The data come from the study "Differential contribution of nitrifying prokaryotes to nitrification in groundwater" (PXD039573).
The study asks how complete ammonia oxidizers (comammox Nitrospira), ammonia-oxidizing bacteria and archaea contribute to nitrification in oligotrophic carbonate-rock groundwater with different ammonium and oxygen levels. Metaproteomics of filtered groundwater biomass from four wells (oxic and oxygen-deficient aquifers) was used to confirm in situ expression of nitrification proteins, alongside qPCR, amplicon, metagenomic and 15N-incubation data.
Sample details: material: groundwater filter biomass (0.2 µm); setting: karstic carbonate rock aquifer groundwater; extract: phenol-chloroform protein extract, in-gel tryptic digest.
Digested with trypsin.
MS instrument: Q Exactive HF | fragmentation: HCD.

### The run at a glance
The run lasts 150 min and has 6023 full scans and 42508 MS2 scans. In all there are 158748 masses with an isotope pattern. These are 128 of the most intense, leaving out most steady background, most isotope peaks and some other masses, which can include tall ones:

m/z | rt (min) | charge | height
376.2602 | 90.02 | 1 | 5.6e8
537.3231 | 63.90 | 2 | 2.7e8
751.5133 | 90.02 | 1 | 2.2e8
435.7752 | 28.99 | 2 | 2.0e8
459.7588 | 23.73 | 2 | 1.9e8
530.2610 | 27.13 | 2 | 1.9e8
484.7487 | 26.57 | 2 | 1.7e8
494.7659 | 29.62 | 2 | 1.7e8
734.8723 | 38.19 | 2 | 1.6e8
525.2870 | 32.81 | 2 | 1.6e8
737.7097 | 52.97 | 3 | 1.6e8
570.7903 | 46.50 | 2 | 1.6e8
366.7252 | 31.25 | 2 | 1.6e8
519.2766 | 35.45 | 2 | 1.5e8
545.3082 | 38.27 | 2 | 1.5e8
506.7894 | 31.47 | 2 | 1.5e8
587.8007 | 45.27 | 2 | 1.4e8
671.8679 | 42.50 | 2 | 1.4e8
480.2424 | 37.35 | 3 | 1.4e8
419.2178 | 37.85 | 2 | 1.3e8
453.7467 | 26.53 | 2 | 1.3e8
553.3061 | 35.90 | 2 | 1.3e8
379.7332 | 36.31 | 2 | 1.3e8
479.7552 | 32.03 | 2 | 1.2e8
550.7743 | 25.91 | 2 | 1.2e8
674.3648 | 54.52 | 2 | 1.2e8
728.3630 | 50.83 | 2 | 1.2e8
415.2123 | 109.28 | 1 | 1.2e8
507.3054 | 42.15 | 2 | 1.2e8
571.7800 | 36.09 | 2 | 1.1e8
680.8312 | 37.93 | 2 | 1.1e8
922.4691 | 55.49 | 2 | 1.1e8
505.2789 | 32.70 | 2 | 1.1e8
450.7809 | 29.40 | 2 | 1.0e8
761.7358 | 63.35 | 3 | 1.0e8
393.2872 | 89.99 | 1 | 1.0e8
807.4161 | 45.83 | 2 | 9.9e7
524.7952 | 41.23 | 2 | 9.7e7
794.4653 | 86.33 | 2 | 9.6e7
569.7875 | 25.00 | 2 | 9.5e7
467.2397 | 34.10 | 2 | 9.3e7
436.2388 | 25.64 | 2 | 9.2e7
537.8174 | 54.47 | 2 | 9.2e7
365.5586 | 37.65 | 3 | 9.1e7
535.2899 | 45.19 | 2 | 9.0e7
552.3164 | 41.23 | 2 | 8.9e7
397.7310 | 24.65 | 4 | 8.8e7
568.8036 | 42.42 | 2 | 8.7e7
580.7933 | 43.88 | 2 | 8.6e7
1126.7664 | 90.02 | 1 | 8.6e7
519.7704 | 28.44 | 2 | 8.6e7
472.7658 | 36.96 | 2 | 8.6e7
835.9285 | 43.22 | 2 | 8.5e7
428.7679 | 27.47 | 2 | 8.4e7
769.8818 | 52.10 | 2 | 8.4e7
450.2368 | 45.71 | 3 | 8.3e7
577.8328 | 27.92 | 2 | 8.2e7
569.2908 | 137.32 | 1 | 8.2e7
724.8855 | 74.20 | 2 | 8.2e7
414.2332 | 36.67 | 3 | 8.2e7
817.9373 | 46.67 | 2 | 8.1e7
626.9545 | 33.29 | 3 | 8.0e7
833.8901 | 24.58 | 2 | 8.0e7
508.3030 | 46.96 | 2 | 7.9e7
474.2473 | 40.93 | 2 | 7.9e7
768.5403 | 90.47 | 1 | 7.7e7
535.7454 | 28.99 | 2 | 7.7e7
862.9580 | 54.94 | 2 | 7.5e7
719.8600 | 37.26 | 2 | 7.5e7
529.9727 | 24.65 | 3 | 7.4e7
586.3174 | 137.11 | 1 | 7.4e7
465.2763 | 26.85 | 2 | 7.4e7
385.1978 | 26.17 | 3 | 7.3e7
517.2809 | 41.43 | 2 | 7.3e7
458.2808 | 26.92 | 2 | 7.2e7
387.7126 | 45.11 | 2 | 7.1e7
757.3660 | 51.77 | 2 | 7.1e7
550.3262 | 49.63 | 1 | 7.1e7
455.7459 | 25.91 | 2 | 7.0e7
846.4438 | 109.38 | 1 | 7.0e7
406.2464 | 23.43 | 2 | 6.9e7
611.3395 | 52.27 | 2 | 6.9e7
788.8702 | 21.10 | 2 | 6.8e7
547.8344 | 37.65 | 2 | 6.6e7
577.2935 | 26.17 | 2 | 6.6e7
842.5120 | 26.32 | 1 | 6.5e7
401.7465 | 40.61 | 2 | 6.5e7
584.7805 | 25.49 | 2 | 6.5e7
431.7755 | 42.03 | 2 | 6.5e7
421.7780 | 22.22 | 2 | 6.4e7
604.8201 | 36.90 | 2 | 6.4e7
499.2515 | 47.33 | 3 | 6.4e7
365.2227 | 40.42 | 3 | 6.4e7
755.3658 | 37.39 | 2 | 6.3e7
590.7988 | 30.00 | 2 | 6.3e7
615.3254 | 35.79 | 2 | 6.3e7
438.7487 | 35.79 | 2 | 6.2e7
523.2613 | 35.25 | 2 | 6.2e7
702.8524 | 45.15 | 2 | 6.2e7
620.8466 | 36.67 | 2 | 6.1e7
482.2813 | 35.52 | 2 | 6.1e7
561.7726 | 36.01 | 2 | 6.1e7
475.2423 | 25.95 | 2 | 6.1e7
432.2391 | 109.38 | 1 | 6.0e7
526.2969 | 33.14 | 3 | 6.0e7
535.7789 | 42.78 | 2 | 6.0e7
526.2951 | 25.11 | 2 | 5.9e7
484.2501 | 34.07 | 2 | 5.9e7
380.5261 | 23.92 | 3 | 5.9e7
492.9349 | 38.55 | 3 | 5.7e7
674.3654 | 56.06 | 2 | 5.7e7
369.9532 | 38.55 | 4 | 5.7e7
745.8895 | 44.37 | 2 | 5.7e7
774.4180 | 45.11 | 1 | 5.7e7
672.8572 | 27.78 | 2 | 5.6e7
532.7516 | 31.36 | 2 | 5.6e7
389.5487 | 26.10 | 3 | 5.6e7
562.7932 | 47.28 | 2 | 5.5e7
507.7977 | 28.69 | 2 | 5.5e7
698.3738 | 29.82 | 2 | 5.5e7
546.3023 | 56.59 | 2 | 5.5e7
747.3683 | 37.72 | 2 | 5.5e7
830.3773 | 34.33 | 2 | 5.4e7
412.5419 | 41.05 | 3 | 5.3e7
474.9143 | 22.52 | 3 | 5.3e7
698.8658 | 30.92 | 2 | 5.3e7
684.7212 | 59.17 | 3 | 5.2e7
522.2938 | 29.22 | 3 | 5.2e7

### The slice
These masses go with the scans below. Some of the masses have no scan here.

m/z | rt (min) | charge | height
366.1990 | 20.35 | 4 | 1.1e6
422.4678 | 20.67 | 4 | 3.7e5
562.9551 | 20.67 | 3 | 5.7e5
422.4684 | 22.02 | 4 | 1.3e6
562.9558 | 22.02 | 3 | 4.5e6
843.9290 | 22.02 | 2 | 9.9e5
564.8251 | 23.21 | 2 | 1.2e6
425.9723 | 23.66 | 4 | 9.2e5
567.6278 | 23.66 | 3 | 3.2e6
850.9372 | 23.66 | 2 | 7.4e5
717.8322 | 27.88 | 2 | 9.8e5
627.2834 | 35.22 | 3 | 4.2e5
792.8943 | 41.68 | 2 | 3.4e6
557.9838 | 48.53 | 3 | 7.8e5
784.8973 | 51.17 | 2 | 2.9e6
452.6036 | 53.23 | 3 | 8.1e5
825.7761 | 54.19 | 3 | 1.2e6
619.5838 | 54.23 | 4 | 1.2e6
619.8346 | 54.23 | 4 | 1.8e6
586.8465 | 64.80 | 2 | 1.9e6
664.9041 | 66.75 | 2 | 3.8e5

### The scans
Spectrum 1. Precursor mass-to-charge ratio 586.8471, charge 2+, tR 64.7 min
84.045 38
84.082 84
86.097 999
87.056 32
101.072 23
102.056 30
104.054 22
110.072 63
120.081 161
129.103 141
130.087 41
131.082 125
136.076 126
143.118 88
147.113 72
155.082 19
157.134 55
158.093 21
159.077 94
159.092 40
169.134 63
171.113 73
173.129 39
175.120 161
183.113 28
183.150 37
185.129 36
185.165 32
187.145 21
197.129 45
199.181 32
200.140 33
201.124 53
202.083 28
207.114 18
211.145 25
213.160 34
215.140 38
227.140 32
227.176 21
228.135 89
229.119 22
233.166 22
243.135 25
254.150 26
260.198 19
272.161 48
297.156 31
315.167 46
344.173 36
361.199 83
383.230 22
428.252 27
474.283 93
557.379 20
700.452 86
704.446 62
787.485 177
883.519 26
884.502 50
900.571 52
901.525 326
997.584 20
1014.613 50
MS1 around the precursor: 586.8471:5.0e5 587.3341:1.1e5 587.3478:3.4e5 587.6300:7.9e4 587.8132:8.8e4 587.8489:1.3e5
Leading candidate: SAINSLLIWR, very high
Ion assignments: imm. L/I at 86.10, imm. N at 87.06, a2 at 131.08, int(AI-CO) at 157.13, y1-NH3 at 158.09, b2 at 159.08, imm. W at 159.09, int(SL-CO) at 173.13, y1 at 175.12, int(SL-H2O) at 183.11, int(AI) at 185.13, int(LL-CO) at 199.18, int(IN-CO) at 200.14, int(SL) at 201.12, int(NS) at 202.08, int(LL) at 227.18, int(IN) at 228.14, b3-H2O at 254.15, b3 at 272.16, int(INS-H2O) at 297.16, int(INS) at 315.17, y2-NH3 at 344.17, y2 at 361.20, int(INSL) at 428.25, y3 at 474.28, y5 at 700.45, y6 at 787.49, y7-H2O at 883.52, y7-NH3 at 884.50, y7 at 901.53, y8-NH3 at 997.58, y8 at 1014.61

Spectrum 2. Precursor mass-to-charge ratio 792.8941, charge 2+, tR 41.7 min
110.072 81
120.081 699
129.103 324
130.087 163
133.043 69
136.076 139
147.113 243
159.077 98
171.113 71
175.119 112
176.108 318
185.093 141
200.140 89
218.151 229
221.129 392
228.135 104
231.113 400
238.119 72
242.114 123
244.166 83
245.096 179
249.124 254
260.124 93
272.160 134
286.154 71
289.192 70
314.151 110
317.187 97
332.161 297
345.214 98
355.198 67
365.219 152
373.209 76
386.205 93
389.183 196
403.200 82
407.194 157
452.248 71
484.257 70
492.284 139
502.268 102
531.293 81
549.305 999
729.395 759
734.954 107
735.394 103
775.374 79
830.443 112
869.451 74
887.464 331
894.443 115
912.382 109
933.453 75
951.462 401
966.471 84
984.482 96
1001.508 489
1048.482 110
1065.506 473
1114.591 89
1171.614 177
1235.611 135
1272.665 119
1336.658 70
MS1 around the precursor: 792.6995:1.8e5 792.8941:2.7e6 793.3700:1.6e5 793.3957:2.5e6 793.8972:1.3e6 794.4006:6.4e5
Leading candidate: FTTGLNGTPM[Oxidation]PSFAK, very high
Ion assignments: imm. F at 120.08, y1-H2O at 129.10, y1-NH3 at 130.09, y1 at 147.11, int(TG) at 159.08, int(GL) at 171.11, int(PS) at 185.09, y2-H2O at 200.14, y2 at 218.15, a2 at 221.13, int(LN) at 228.14, b2-H2O at 231.11, int(TTG-H2O) at 242.11, int(PM[Oxidation]) at 245.10, b2 at 249.12, int(TTG) at 260.12, int(TGL) at 272.16, b3-H2O at 332.16, y3 at 365.22, int(TTGL) at 373.21, int(TGLN) at 386.21, b4-H2O at 389.18, int(PSFA) at 403.20, b4 at 407.19, y4 at 452.25, b5-H2O at 502.27, y5-H2O at 531.29, y5 at 549.31, y7-CH4SO at 729.40, y8-CH4SO at 830.44, y9-CH4SO at 887.46, y8 at 894.44, y9-H2O at 933.45, y9 at 951.46, y10-CH4SO at 1001.51, y10-NH3 at 1048.48, y10 at 1065.51, y11-CH4SO at 1114.59, y12-CH4SO at 1171.61, y12 at 1235.61, y13-CH4SO at 1272.67, y13 at 1336.66

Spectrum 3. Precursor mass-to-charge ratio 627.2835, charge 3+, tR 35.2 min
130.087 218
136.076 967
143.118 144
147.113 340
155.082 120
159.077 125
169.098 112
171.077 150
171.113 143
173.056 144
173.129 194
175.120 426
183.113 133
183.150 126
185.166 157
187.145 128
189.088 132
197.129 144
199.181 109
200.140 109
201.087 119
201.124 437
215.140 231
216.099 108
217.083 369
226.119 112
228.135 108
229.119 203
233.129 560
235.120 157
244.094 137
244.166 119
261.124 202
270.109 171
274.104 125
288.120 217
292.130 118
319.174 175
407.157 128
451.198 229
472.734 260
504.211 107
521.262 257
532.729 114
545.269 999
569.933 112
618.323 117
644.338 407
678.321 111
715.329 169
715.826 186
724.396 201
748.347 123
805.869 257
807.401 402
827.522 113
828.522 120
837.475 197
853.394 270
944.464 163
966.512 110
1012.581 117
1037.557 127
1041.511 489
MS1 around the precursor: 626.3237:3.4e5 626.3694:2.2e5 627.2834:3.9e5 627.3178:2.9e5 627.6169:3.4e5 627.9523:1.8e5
Leading candidate: GDPYQN[Deamidated]YPHYVPEGSR, low; or GDPYQ[Deamidated]NYPHYVPEGSR, very low
The doubt is over which residue is modified.
Ion assignments, taking the likeliest candidate: imm. Y at 136.08, b2 at 173.06, y1 at 175.12, int(VP) at 197.13, y4-NH3^2 at 216.10, int(PY-CO) at 233.13, int(PH) at 235.12, int(QN[Deamidated]) at 244.09, int(PY) at 261.12, b3 at 270.11, int(EGS) at 274.10, int(YQ) at 292.13, y3 at 319.17, int(YQN[Deamidated]) at 407.16, y8^2 at 472.73, int(DPYQ) at 504.21, y9^2 at 521.26, y5 at 545.27, y14^3 at 569.93, y6 at 644.34, y12-H2O^2 at 715.33, y12-NH3^2 at 715.83, y13^2 at 805.87, y7 at 807.40, y8 at 944.46, y9 at 1041.51

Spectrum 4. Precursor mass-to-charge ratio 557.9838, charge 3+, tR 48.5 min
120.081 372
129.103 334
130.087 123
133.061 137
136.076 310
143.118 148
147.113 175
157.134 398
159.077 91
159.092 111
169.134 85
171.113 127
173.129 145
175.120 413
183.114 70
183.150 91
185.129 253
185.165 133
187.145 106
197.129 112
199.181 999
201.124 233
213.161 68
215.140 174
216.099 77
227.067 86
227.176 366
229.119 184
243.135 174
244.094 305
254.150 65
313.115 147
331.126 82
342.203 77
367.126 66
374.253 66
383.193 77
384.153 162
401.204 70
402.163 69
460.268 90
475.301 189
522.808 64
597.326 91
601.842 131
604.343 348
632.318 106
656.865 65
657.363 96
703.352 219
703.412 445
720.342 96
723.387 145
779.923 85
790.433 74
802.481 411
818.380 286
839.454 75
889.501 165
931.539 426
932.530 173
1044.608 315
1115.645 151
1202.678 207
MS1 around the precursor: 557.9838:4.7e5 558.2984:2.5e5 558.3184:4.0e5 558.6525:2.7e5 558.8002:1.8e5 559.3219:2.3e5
Leading candidate: ILDQSALEVVETAKR, very high
Ion assignments: int(AL-CO) at 157.13, int(SA) at 159.08, y1 at 175.12, int(AL) at 185.13, a2 at 199.18, int(LD-CO) at 201.12, int(LE-CO) at 215.14, int(QS) at 216.10, b2 at 227.18, int(LD) at 229.12, int(LE) at 243.14, int(DQ) at 244.09, int(DQS-H2O) at 313.12, int(DQS) at 331.13, b3 at 342.20, y3 at 374.25, int(SALE) at 401.20, int(DQSA) at 402.16, y4 at 475.30, y9^2 at 522.81, y11^2 at 601.84, y5 at 604.34, y12-H2O^2 at 656.87, y12-NH3^2 at 657.36, y6 at 703.41, y13^2 at 723.39, y14^2 at 779.92, y7 at 802.48, y9 at 1044.61, y10 at 1115.65, y11 at 1202.68

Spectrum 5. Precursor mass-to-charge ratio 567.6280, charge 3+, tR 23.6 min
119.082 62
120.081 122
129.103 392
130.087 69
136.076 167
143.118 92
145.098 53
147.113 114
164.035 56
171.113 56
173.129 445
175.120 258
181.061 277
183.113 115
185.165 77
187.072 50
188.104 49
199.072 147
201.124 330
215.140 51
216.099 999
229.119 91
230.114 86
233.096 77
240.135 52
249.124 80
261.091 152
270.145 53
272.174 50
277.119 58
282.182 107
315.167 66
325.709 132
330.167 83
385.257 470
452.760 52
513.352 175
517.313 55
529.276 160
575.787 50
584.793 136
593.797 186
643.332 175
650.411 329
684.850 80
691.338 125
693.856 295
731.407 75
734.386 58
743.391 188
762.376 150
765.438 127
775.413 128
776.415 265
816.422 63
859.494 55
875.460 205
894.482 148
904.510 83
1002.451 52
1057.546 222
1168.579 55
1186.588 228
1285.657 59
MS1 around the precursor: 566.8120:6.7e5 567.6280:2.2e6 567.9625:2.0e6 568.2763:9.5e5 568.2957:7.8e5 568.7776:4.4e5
Leading candidate: SQVTVEYEDHK[Methyl]PVR, very low; or SQVTVEYEDHKPVR[Methyl], very low
The doubt is over which residue is modified.
Ion assignments, taking the likeliest candidate: imm. Y at 136.08, int(VT-CO) at 173.13, y1 at 175.12, int(VT-H2O) at 183.11, a2 at 188.10, b2-NH3 at 199.07, int(VT) at 201.12, b2 at 216.10, int(VE) at 229.12, b3 at 315.17, y5^2 at 325.71, int(TVE) at 330.17, y4 at 513.35, y8^2 at 529.28, y9-H2O^2 at 584.79, y9^2 at 593.80, y10^2 at 643.33, y5 at 650.41, y11-H2O^2 at 684.85, y11^2 at 693.86, y12-H2O^2 at 734.39, y12^2 at 743.39, y6 at 765.44, y7 at 894.48, y8 at 1057.55, y9-H2O at 1168.58, y9 at 1186.59, y10 at 1285.66

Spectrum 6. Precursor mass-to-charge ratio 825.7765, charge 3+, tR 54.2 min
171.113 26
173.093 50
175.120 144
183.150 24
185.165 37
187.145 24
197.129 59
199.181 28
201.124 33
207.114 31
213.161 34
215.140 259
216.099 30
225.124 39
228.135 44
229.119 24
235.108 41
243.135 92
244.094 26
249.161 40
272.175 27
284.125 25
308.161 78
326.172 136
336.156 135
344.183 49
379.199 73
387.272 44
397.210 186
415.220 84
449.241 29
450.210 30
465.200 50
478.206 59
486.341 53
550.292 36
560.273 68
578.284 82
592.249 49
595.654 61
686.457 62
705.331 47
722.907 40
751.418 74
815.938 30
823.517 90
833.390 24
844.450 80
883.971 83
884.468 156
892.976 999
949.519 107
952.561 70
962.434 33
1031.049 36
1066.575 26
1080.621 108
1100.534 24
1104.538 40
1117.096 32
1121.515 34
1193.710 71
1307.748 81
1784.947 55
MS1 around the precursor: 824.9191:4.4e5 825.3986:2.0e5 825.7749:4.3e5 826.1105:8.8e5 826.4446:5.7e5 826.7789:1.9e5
Leading candidate: EITAYIPGEGHNLQEHSIVLVR, very high
Ion assignments: int(TA) at 173.09, y1 at 175.12, int(IV-CO) at 185.17, int(SI) at 201.12, int(AY-CO) at 207.11, int(IV) at 213.16, a2 at 215.14, b2-H2O at 225.12, int(NL) at 228.14, int(AY) at 235.11, b2 at 243.14, int(GEG) at 244.09, int(PGE) at 284.13, b3-H2O at 326.17, int(TAY) at 336.16, b3 at 344.18, y3 at 387.27, b4-H2O at 397.21, b4 at 415.22, int(ITAY) at 449.24, int(PGEGH) at 478.21, y4 at 486.34, a5 at 550.29, b5-H2O at 560.27, b5 at 578.28, int(PGEGHN) at 592.25, y6 at 686.46, y12^2 at 722.91, y13^2 at 751.42, y14^2 at 815.94, y7 at 823.52, y15^2 at 844.45, y16-H2O^2 at 883.97, y16-NH3^2 at 884.47, y16^2 at 892.98, y17^2 at 949.52, y8 at 952.56, y18^2 at 1031.05, y19^2 at 1066.58, y9 at 1080.62, y20^2 at 1117.10, y10 at 1193.71, y11 at 1307.75, y16 at 1784.95

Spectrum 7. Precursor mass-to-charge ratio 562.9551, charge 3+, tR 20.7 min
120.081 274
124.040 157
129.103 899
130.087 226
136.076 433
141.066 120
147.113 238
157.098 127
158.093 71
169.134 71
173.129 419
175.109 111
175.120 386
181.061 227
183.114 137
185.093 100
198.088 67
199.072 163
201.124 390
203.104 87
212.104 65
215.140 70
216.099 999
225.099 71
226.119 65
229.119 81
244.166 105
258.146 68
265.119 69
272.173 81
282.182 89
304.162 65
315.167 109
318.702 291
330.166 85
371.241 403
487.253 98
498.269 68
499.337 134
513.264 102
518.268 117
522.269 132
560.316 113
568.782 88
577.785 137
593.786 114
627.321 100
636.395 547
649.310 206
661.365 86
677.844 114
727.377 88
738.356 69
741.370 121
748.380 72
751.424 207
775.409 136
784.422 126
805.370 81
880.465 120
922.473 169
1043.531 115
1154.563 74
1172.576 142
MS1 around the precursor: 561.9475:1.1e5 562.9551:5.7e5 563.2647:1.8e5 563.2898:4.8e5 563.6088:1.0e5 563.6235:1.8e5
Leading candidate: SQVTVEYEDHKPVR, very high
Ion assignments: imm. Y at 136.08, y1-NH3 at 158.09, int(VT-CO) at 173.13, y1 at 175.12, int(VT-H2O) at 183.11, b2-H2O at 198.09, b2-NH3 at 199.07, int(VT) at 201.12, b2 at 216.10, int(VE) at 229.12, b3 at 315.17, y5^2 at 318.70, int(TVE) at 330.17, y3 at 371.24, y4 at 499.34, y8-H2O^2 at 513.26, y8^2 at 522.27, y9-H2O^2 at 577.79, y10-H2O^2 at 627.32, y5 at 636.40, y11-H2O^2 at 677.84, y12-H2O^2 at 727.38, y6 at 751.42, y7 at 880.47, y8 at 1043.53, y9-H2O at 1154.56, y9 at 1172.58

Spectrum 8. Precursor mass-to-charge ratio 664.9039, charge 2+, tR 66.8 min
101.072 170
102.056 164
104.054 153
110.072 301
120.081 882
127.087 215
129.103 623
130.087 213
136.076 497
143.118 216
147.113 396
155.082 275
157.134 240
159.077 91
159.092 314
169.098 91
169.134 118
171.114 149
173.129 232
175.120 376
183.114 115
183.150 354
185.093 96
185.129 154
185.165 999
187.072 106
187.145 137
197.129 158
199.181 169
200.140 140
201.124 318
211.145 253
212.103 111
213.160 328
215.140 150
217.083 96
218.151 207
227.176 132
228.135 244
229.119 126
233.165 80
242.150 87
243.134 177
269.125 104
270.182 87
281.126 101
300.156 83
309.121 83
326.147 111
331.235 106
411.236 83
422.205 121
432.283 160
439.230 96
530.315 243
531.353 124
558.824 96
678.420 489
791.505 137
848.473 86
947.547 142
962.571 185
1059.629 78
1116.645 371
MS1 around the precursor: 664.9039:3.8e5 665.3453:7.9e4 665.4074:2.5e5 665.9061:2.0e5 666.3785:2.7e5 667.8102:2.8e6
Leading candidate: IVGPGNIFVTLAK, very high
Ion assignments: imm. F at 120.08, int(GP-CO) at 127.09, y1-H2O at 129.10, y1-NH3 at 130.09, y1 at 147.11, int(GP) at 155.08, int(LA-CO) at 157.13, int(LA) at 185.13, a2 at 185.17, int(TL-CO) at 187.15, int(TL-H2O) at 197.13, y2-H2O at 200.14, y2-NH3 at 201.12, int(GPG) at 212.10, b2 at 213.16, int(TL) at 215.14, y2 at 218.15, int(NI) at 228.14, int(PGN) at 269.13, b3 at 270.18, int(GPGN) at 326.15, y3 at 331.24, y4 at 432.28, y10^2 at 530.32, y5 at 531.35, y11^2 at 558.82, y6 at 678.42, y7 at 791.51, y9 at 962.57, y10 at 1059.63, y11 at 1116.65

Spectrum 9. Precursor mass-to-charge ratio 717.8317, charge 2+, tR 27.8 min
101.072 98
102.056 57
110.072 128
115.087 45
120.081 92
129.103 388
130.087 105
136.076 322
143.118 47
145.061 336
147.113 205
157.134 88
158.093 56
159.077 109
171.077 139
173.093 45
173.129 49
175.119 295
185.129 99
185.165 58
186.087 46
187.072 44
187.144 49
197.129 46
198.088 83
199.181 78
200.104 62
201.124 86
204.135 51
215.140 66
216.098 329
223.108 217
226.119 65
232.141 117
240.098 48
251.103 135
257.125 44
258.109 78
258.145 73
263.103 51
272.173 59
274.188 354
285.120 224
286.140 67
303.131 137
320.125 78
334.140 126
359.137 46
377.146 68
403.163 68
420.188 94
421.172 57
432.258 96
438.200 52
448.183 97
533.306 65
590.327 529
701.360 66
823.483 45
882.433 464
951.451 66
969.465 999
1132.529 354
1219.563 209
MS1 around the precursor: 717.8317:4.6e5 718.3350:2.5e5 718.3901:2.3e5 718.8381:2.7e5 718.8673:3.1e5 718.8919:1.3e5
Leading candidate: no confident match

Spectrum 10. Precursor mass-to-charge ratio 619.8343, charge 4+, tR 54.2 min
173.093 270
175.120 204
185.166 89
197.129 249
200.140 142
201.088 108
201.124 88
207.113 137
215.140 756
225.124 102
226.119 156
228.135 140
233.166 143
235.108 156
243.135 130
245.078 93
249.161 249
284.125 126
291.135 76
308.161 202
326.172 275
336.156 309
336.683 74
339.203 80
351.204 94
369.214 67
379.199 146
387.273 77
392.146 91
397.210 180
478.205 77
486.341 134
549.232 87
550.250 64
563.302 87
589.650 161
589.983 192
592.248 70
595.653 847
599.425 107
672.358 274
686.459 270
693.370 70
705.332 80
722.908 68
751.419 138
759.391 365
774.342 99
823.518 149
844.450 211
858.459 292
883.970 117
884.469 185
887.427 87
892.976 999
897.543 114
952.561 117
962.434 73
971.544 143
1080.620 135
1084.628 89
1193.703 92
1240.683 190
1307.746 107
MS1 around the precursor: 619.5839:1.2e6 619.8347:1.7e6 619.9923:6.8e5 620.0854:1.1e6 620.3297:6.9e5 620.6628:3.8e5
Leading candidate: EITAYIPGEGHNLQEHSIVLVR at M+1, very high
Ion assignments: int(TA) at 173.09, y1 at 175.12, int(NL-CO) at 200.14, int(SI) at 201.12, int(AY-CO) at 207.11, a2 at 215.14, b2-H2O at 225.12, int(NL) at 228.14, int(AY) at 235.11, b2 at 243.14, int(PGE) at 284.13, b3-H2O at 326.17, int(TAY) at 336.16, y3 at 387.27, b4-H2O at 397.21, int(PGEGH) at 478.21, y4 at 486.34, y15^3 at 563.30, int(PGEGHN) at 592.25, y16^3 at 595.65, y5 at 599.43, y6 at 686.46, y12^2 at 722.91, y13^2 at 751.42, y7 at 823.52, y15^2 at 844.45, y16-H2O^2 at 883.97, y16-NH3^2 at 884.47, y16^2 at 892.98, y8 at 952.56, y9 at 1080.62, y10 at 1193.70, y11 at 1307.75

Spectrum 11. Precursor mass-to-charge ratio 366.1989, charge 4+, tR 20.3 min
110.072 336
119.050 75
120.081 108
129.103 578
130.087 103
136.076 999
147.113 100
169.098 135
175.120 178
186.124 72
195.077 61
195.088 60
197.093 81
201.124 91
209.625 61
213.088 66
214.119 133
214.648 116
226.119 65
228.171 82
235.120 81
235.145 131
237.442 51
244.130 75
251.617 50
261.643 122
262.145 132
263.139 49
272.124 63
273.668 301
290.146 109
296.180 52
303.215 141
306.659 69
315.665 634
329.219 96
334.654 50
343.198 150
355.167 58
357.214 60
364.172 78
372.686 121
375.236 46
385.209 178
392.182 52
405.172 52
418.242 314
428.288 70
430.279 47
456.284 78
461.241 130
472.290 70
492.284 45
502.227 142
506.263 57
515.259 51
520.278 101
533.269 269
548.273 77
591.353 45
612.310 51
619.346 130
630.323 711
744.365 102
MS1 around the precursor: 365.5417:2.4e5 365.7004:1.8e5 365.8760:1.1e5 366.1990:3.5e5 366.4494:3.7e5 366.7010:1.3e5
Leading candidate: unknown

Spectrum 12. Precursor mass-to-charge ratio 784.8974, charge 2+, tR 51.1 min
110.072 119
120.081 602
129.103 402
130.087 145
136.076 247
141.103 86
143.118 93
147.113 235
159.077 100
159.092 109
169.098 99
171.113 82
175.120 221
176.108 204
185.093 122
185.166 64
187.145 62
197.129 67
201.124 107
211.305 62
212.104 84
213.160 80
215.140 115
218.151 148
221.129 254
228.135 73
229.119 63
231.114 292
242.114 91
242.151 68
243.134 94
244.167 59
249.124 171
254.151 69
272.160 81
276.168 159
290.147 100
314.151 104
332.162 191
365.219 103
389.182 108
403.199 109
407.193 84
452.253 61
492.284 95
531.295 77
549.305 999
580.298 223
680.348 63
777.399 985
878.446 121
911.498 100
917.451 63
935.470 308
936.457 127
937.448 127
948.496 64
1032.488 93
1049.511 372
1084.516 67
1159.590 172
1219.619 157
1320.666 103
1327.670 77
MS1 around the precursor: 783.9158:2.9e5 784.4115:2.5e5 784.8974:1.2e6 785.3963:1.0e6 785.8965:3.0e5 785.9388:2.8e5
Compared with scan 2, the neutral mass is about 15.99 Da lighter. Recurring here: scan 2's b2, b4, y1, y2, y3, y4 and y5. Shifted by that mass: that scan's y8 to 878.45, y9 to 935.47, y10 to 1049.51, y12 to 1219.62, y13 to 1320.67.
Leading candidate: FTTGLNGTPMPSFAK, very high
Ion assignments: imm. F at 120.08, y1-H2O at 129.10, y1-NH3 at 130.09, int(GL-CO) at 143.12, y1 at 147.11, int(TG) at 159.08, int(GL) at 171.11, int(PS) at 185.09, y2-NH3 at 201.12, y2 at 218.15, a2 at 221.13, int(LN) at 228.14, b2-H2O at 231.11, b2 at 249.12, int(TGL-H2O) at 254.15, int(TGL) at 272.16, b3-H2O at 332.16, y3 at 365.22, b4-H2O at 389.18, int(PSFA) at 403.20, b4 at 407.19, y4 at 452.25, y5-H2O at 531.30, y5 at 549.31, y6 at 680.35, y7 at 777.40, y8 at 878.45, y9-H2O at 917.45, y9 at 935.47, y10-NH3 at 1032.49, y10 at 1049.51, y12 at 1219.62, y13 at 1320.67

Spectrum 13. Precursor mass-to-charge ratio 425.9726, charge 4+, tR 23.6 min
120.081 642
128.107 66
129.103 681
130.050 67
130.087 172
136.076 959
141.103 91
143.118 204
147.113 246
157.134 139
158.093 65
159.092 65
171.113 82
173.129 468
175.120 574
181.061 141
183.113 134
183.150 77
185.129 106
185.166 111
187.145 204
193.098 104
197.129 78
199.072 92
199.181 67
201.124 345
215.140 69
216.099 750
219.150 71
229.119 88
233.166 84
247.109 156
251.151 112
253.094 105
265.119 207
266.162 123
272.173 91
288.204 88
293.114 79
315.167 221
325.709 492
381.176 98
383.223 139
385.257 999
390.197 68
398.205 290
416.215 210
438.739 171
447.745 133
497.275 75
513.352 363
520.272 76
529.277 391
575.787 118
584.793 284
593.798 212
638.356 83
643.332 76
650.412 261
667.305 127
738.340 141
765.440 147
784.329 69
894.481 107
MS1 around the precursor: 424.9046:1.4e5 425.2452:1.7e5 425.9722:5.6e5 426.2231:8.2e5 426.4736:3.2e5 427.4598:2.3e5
Leading candidate: no reliable match

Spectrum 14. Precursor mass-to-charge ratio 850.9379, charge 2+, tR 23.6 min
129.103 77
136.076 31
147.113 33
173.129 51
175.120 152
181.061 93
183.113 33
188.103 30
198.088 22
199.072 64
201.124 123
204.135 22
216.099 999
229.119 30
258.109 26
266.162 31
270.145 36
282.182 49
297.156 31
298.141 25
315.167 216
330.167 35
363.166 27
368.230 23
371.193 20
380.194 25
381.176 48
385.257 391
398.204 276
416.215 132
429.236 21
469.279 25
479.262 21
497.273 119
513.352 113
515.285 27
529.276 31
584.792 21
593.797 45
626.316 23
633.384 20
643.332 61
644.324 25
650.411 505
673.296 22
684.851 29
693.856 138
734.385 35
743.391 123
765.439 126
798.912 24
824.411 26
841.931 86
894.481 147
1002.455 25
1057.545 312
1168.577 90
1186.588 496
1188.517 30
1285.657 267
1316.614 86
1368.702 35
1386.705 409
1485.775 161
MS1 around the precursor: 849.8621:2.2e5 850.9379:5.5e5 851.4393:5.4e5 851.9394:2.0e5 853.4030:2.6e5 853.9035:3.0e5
Leading candidate: SQVTVEYEDHKPVR[Methyl], very low
Ion assignments: imm. Y at 136.08, int(VT-CO) at 173.13, int(VT-H2O) at 183.11, a2 at 188.10, b2-H2O at 198.09, b2-NH3 at 199.07, int(VT) at 201.12, b2 at 216.10, int(VE) at 229.12, int(HK) at 266.16, b3-H2O at 297.16, b3-NH3 at 298.14, b3 at 315.17, int(TVE) at 330.17, y3-NH3 at 368.23, y3 at 385.26, b4-H2O at 398.20, b4 at 416.22, int(VTVE) at 429.24, b5-H2O at 497.27, y4 at 513.35, b5 at 515.29, y8^2 at 529.28, y9-H2O^2 at 584.79, y9^2 at 593.80, b6-H2O at 626.32, y5-NH3 at 633.38, y10^2 at 643.33, b6 at 644.32, y5 at 650.41, y11-H2O^2 at 684.85, y11^2 at 693.86, y12-H2O^2 at 734.39, y12^2 at 743.39, y6 at 765.44, y13-NH3^2 at 798.91, prec-H2O^2 at 841.93, y7 at 894.48, y8 at 1057.55, y9-H2O at 1168.58, y9 at 1186.59, b10 at 1188.52, y10 at 1285.66, b11 at 1316.61, y11-H2O at 1368.70, y11 at 1386.71, y12 at 1485.78

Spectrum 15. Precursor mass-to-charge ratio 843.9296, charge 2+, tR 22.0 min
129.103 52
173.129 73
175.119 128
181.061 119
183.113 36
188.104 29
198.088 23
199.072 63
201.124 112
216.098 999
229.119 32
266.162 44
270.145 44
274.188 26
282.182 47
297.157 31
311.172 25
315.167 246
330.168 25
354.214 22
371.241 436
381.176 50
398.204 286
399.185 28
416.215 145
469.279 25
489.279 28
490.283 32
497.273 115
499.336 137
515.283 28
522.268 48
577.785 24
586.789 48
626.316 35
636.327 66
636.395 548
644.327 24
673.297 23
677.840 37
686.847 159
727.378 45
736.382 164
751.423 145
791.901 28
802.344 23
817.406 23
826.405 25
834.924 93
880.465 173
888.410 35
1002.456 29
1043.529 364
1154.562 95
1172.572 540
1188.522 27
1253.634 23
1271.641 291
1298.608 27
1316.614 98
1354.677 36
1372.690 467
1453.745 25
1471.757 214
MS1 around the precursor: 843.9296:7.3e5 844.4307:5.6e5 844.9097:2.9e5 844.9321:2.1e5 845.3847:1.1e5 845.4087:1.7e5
Same neutral mass as scan 7, in a different charge state. The peaks in common include that scan's y3, y4, y5, y6, y7, y8, y8^2 and y9.
Leading candidate: SQVTVEYEDHKPVR, very high
Ion assignments: int(VT-CO) at 173.13, y1 at 175.12, int(VT-H2O) at 183.11, a2 at 188.10, b2-H2O at 198.09, b2-NH3 at 199.07, int(VT) at 201.12, b2 at 216.10, int(VE) at 229.12, int(HK) at 266.16, y2 at 274.19, b3-H2O at 297.16, b3 at 315.17, int(TVE) at 330.17, y3-NH3 at 354.21, y3 at 371.24, b4-H2O at 398.20, b4-NH3 at 399.19, b4 at 416.22, b5-H2O at 497.27, y4 at 499.34, b5 at 515.28, y8^2 at 522.27, y9-H2O^2 at 577.79, y9^2 at 586.79, b6-H2O at 626.32, y10^2 at 636.33, y5 at 636.40, b6 at 644.33, y11-H2O^2 at 677.84, y11^2 at 686.85, y12-H2O^2 at 727.38, y12^2 at 736.38, y6 at 751.42, y13-NH3^2 at 791.90, prec-H2O^2 at 834.92, y7 at 880.47, y8 at 1043.53, y9-H2O at 1154.56, y9 at 1172.57, b10 at 1188.52, y10-H2O at 1253.63, y10 at 1271.64, b11-H2O at 1298.61, b11 at 1316.61, y11-H2O at 1354.68, y11 at 1372.69, y12-H2O at 1453.75, y12 at 1471.76

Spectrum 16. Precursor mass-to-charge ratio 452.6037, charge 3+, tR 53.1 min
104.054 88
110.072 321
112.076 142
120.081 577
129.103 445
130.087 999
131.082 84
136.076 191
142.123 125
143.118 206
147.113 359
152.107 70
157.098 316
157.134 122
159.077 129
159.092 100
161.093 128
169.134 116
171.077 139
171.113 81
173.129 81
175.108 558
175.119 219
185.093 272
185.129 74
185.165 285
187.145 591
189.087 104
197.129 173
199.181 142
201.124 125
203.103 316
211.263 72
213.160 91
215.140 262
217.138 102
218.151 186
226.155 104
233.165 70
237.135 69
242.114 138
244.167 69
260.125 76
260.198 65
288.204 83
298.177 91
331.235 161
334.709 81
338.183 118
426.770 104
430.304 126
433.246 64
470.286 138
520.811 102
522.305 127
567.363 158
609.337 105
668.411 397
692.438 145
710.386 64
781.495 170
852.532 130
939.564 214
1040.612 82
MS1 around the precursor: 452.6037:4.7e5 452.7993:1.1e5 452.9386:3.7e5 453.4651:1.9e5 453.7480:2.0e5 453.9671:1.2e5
Leading candidate: TTLTSAITHVLAK, moderate
Ion assignments: imm. H at 110.07, y1-H2O at 129.10, y1-NH3 at 130.09, int(SA-CO) at 131.08, y1 at 147.11, int(AI-CO) at 157.13, int(SA) at 159.08, int(TS-CO) at 161.09, int(TS-H2O) at 171.08, a2 at 175.11, b2-H2O at 185.09, int(AI) at 185.13, int(VL-CO) at 185.17, int(TL-CO) at 187.15, int(TS) at 189.09, int(TL-H2O) at 197.13, y2-NH3 at 201.12, b2 at 203.10, int(VL) at 213.16, int(TL) at 215.14, y2 at 218.15, int(HV) at 237.14, int(TSA-H2O) at 242.11, int(TSA) at 260.13, b3-H2O at 298.18, y3 at 331.24, y6^2 at 334.71, int(THV) at 338.18, y8^2 at 426.77, y4 at 430.30, y9^2 at 470.29, y10^2 at 520.81, y5 at 567.36, y6 at 668.41, y7 at 781.50, y8 at 852.53, y9 at 939.56, y10 at 1040.61

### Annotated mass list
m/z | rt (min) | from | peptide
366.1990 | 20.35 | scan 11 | unknown
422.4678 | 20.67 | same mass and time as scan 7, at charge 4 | SQVTVEYEDHKPVR
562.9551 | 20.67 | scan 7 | SQVTVEYEDHKPVR
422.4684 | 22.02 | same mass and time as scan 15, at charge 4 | SQVTVEYEDHKPVR
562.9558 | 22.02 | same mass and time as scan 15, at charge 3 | SQVTVEYEDHKPVR
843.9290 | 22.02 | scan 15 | SQVTVEYEDHKPVR
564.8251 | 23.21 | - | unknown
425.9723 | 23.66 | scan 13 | unknown
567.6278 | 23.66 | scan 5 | SQVTVEYEDHK[Methyl]PVR (only a guess)
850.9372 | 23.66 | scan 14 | SQVTVEYEDHKPVR[Methyl] (only a guess)
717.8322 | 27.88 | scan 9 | unknown
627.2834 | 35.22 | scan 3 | GDPYQN[Deamidated]YPHYVPEGSR (site uncertain)
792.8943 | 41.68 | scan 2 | FTTGLNGTPM[Oxidation]PSFAK
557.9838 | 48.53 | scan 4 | ILDQSALEVVETAKR
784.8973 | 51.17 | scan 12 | FTTGLNGTPMPSFAK
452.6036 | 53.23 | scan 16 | TTLTSAITHVLAK (uncertain)
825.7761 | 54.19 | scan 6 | EITAYIPGEGHNLQEHSIVLVR
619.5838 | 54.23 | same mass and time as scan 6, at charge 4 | EITAYIPGEGHNLQEHSIVLVR
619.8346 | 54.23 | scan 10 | EITAYIPGEGHNLQEHSIVLVR at M+1
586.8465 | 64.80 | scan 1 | SAINSLLIWR
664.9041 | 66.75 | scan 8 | IVGPGNIFVTLAK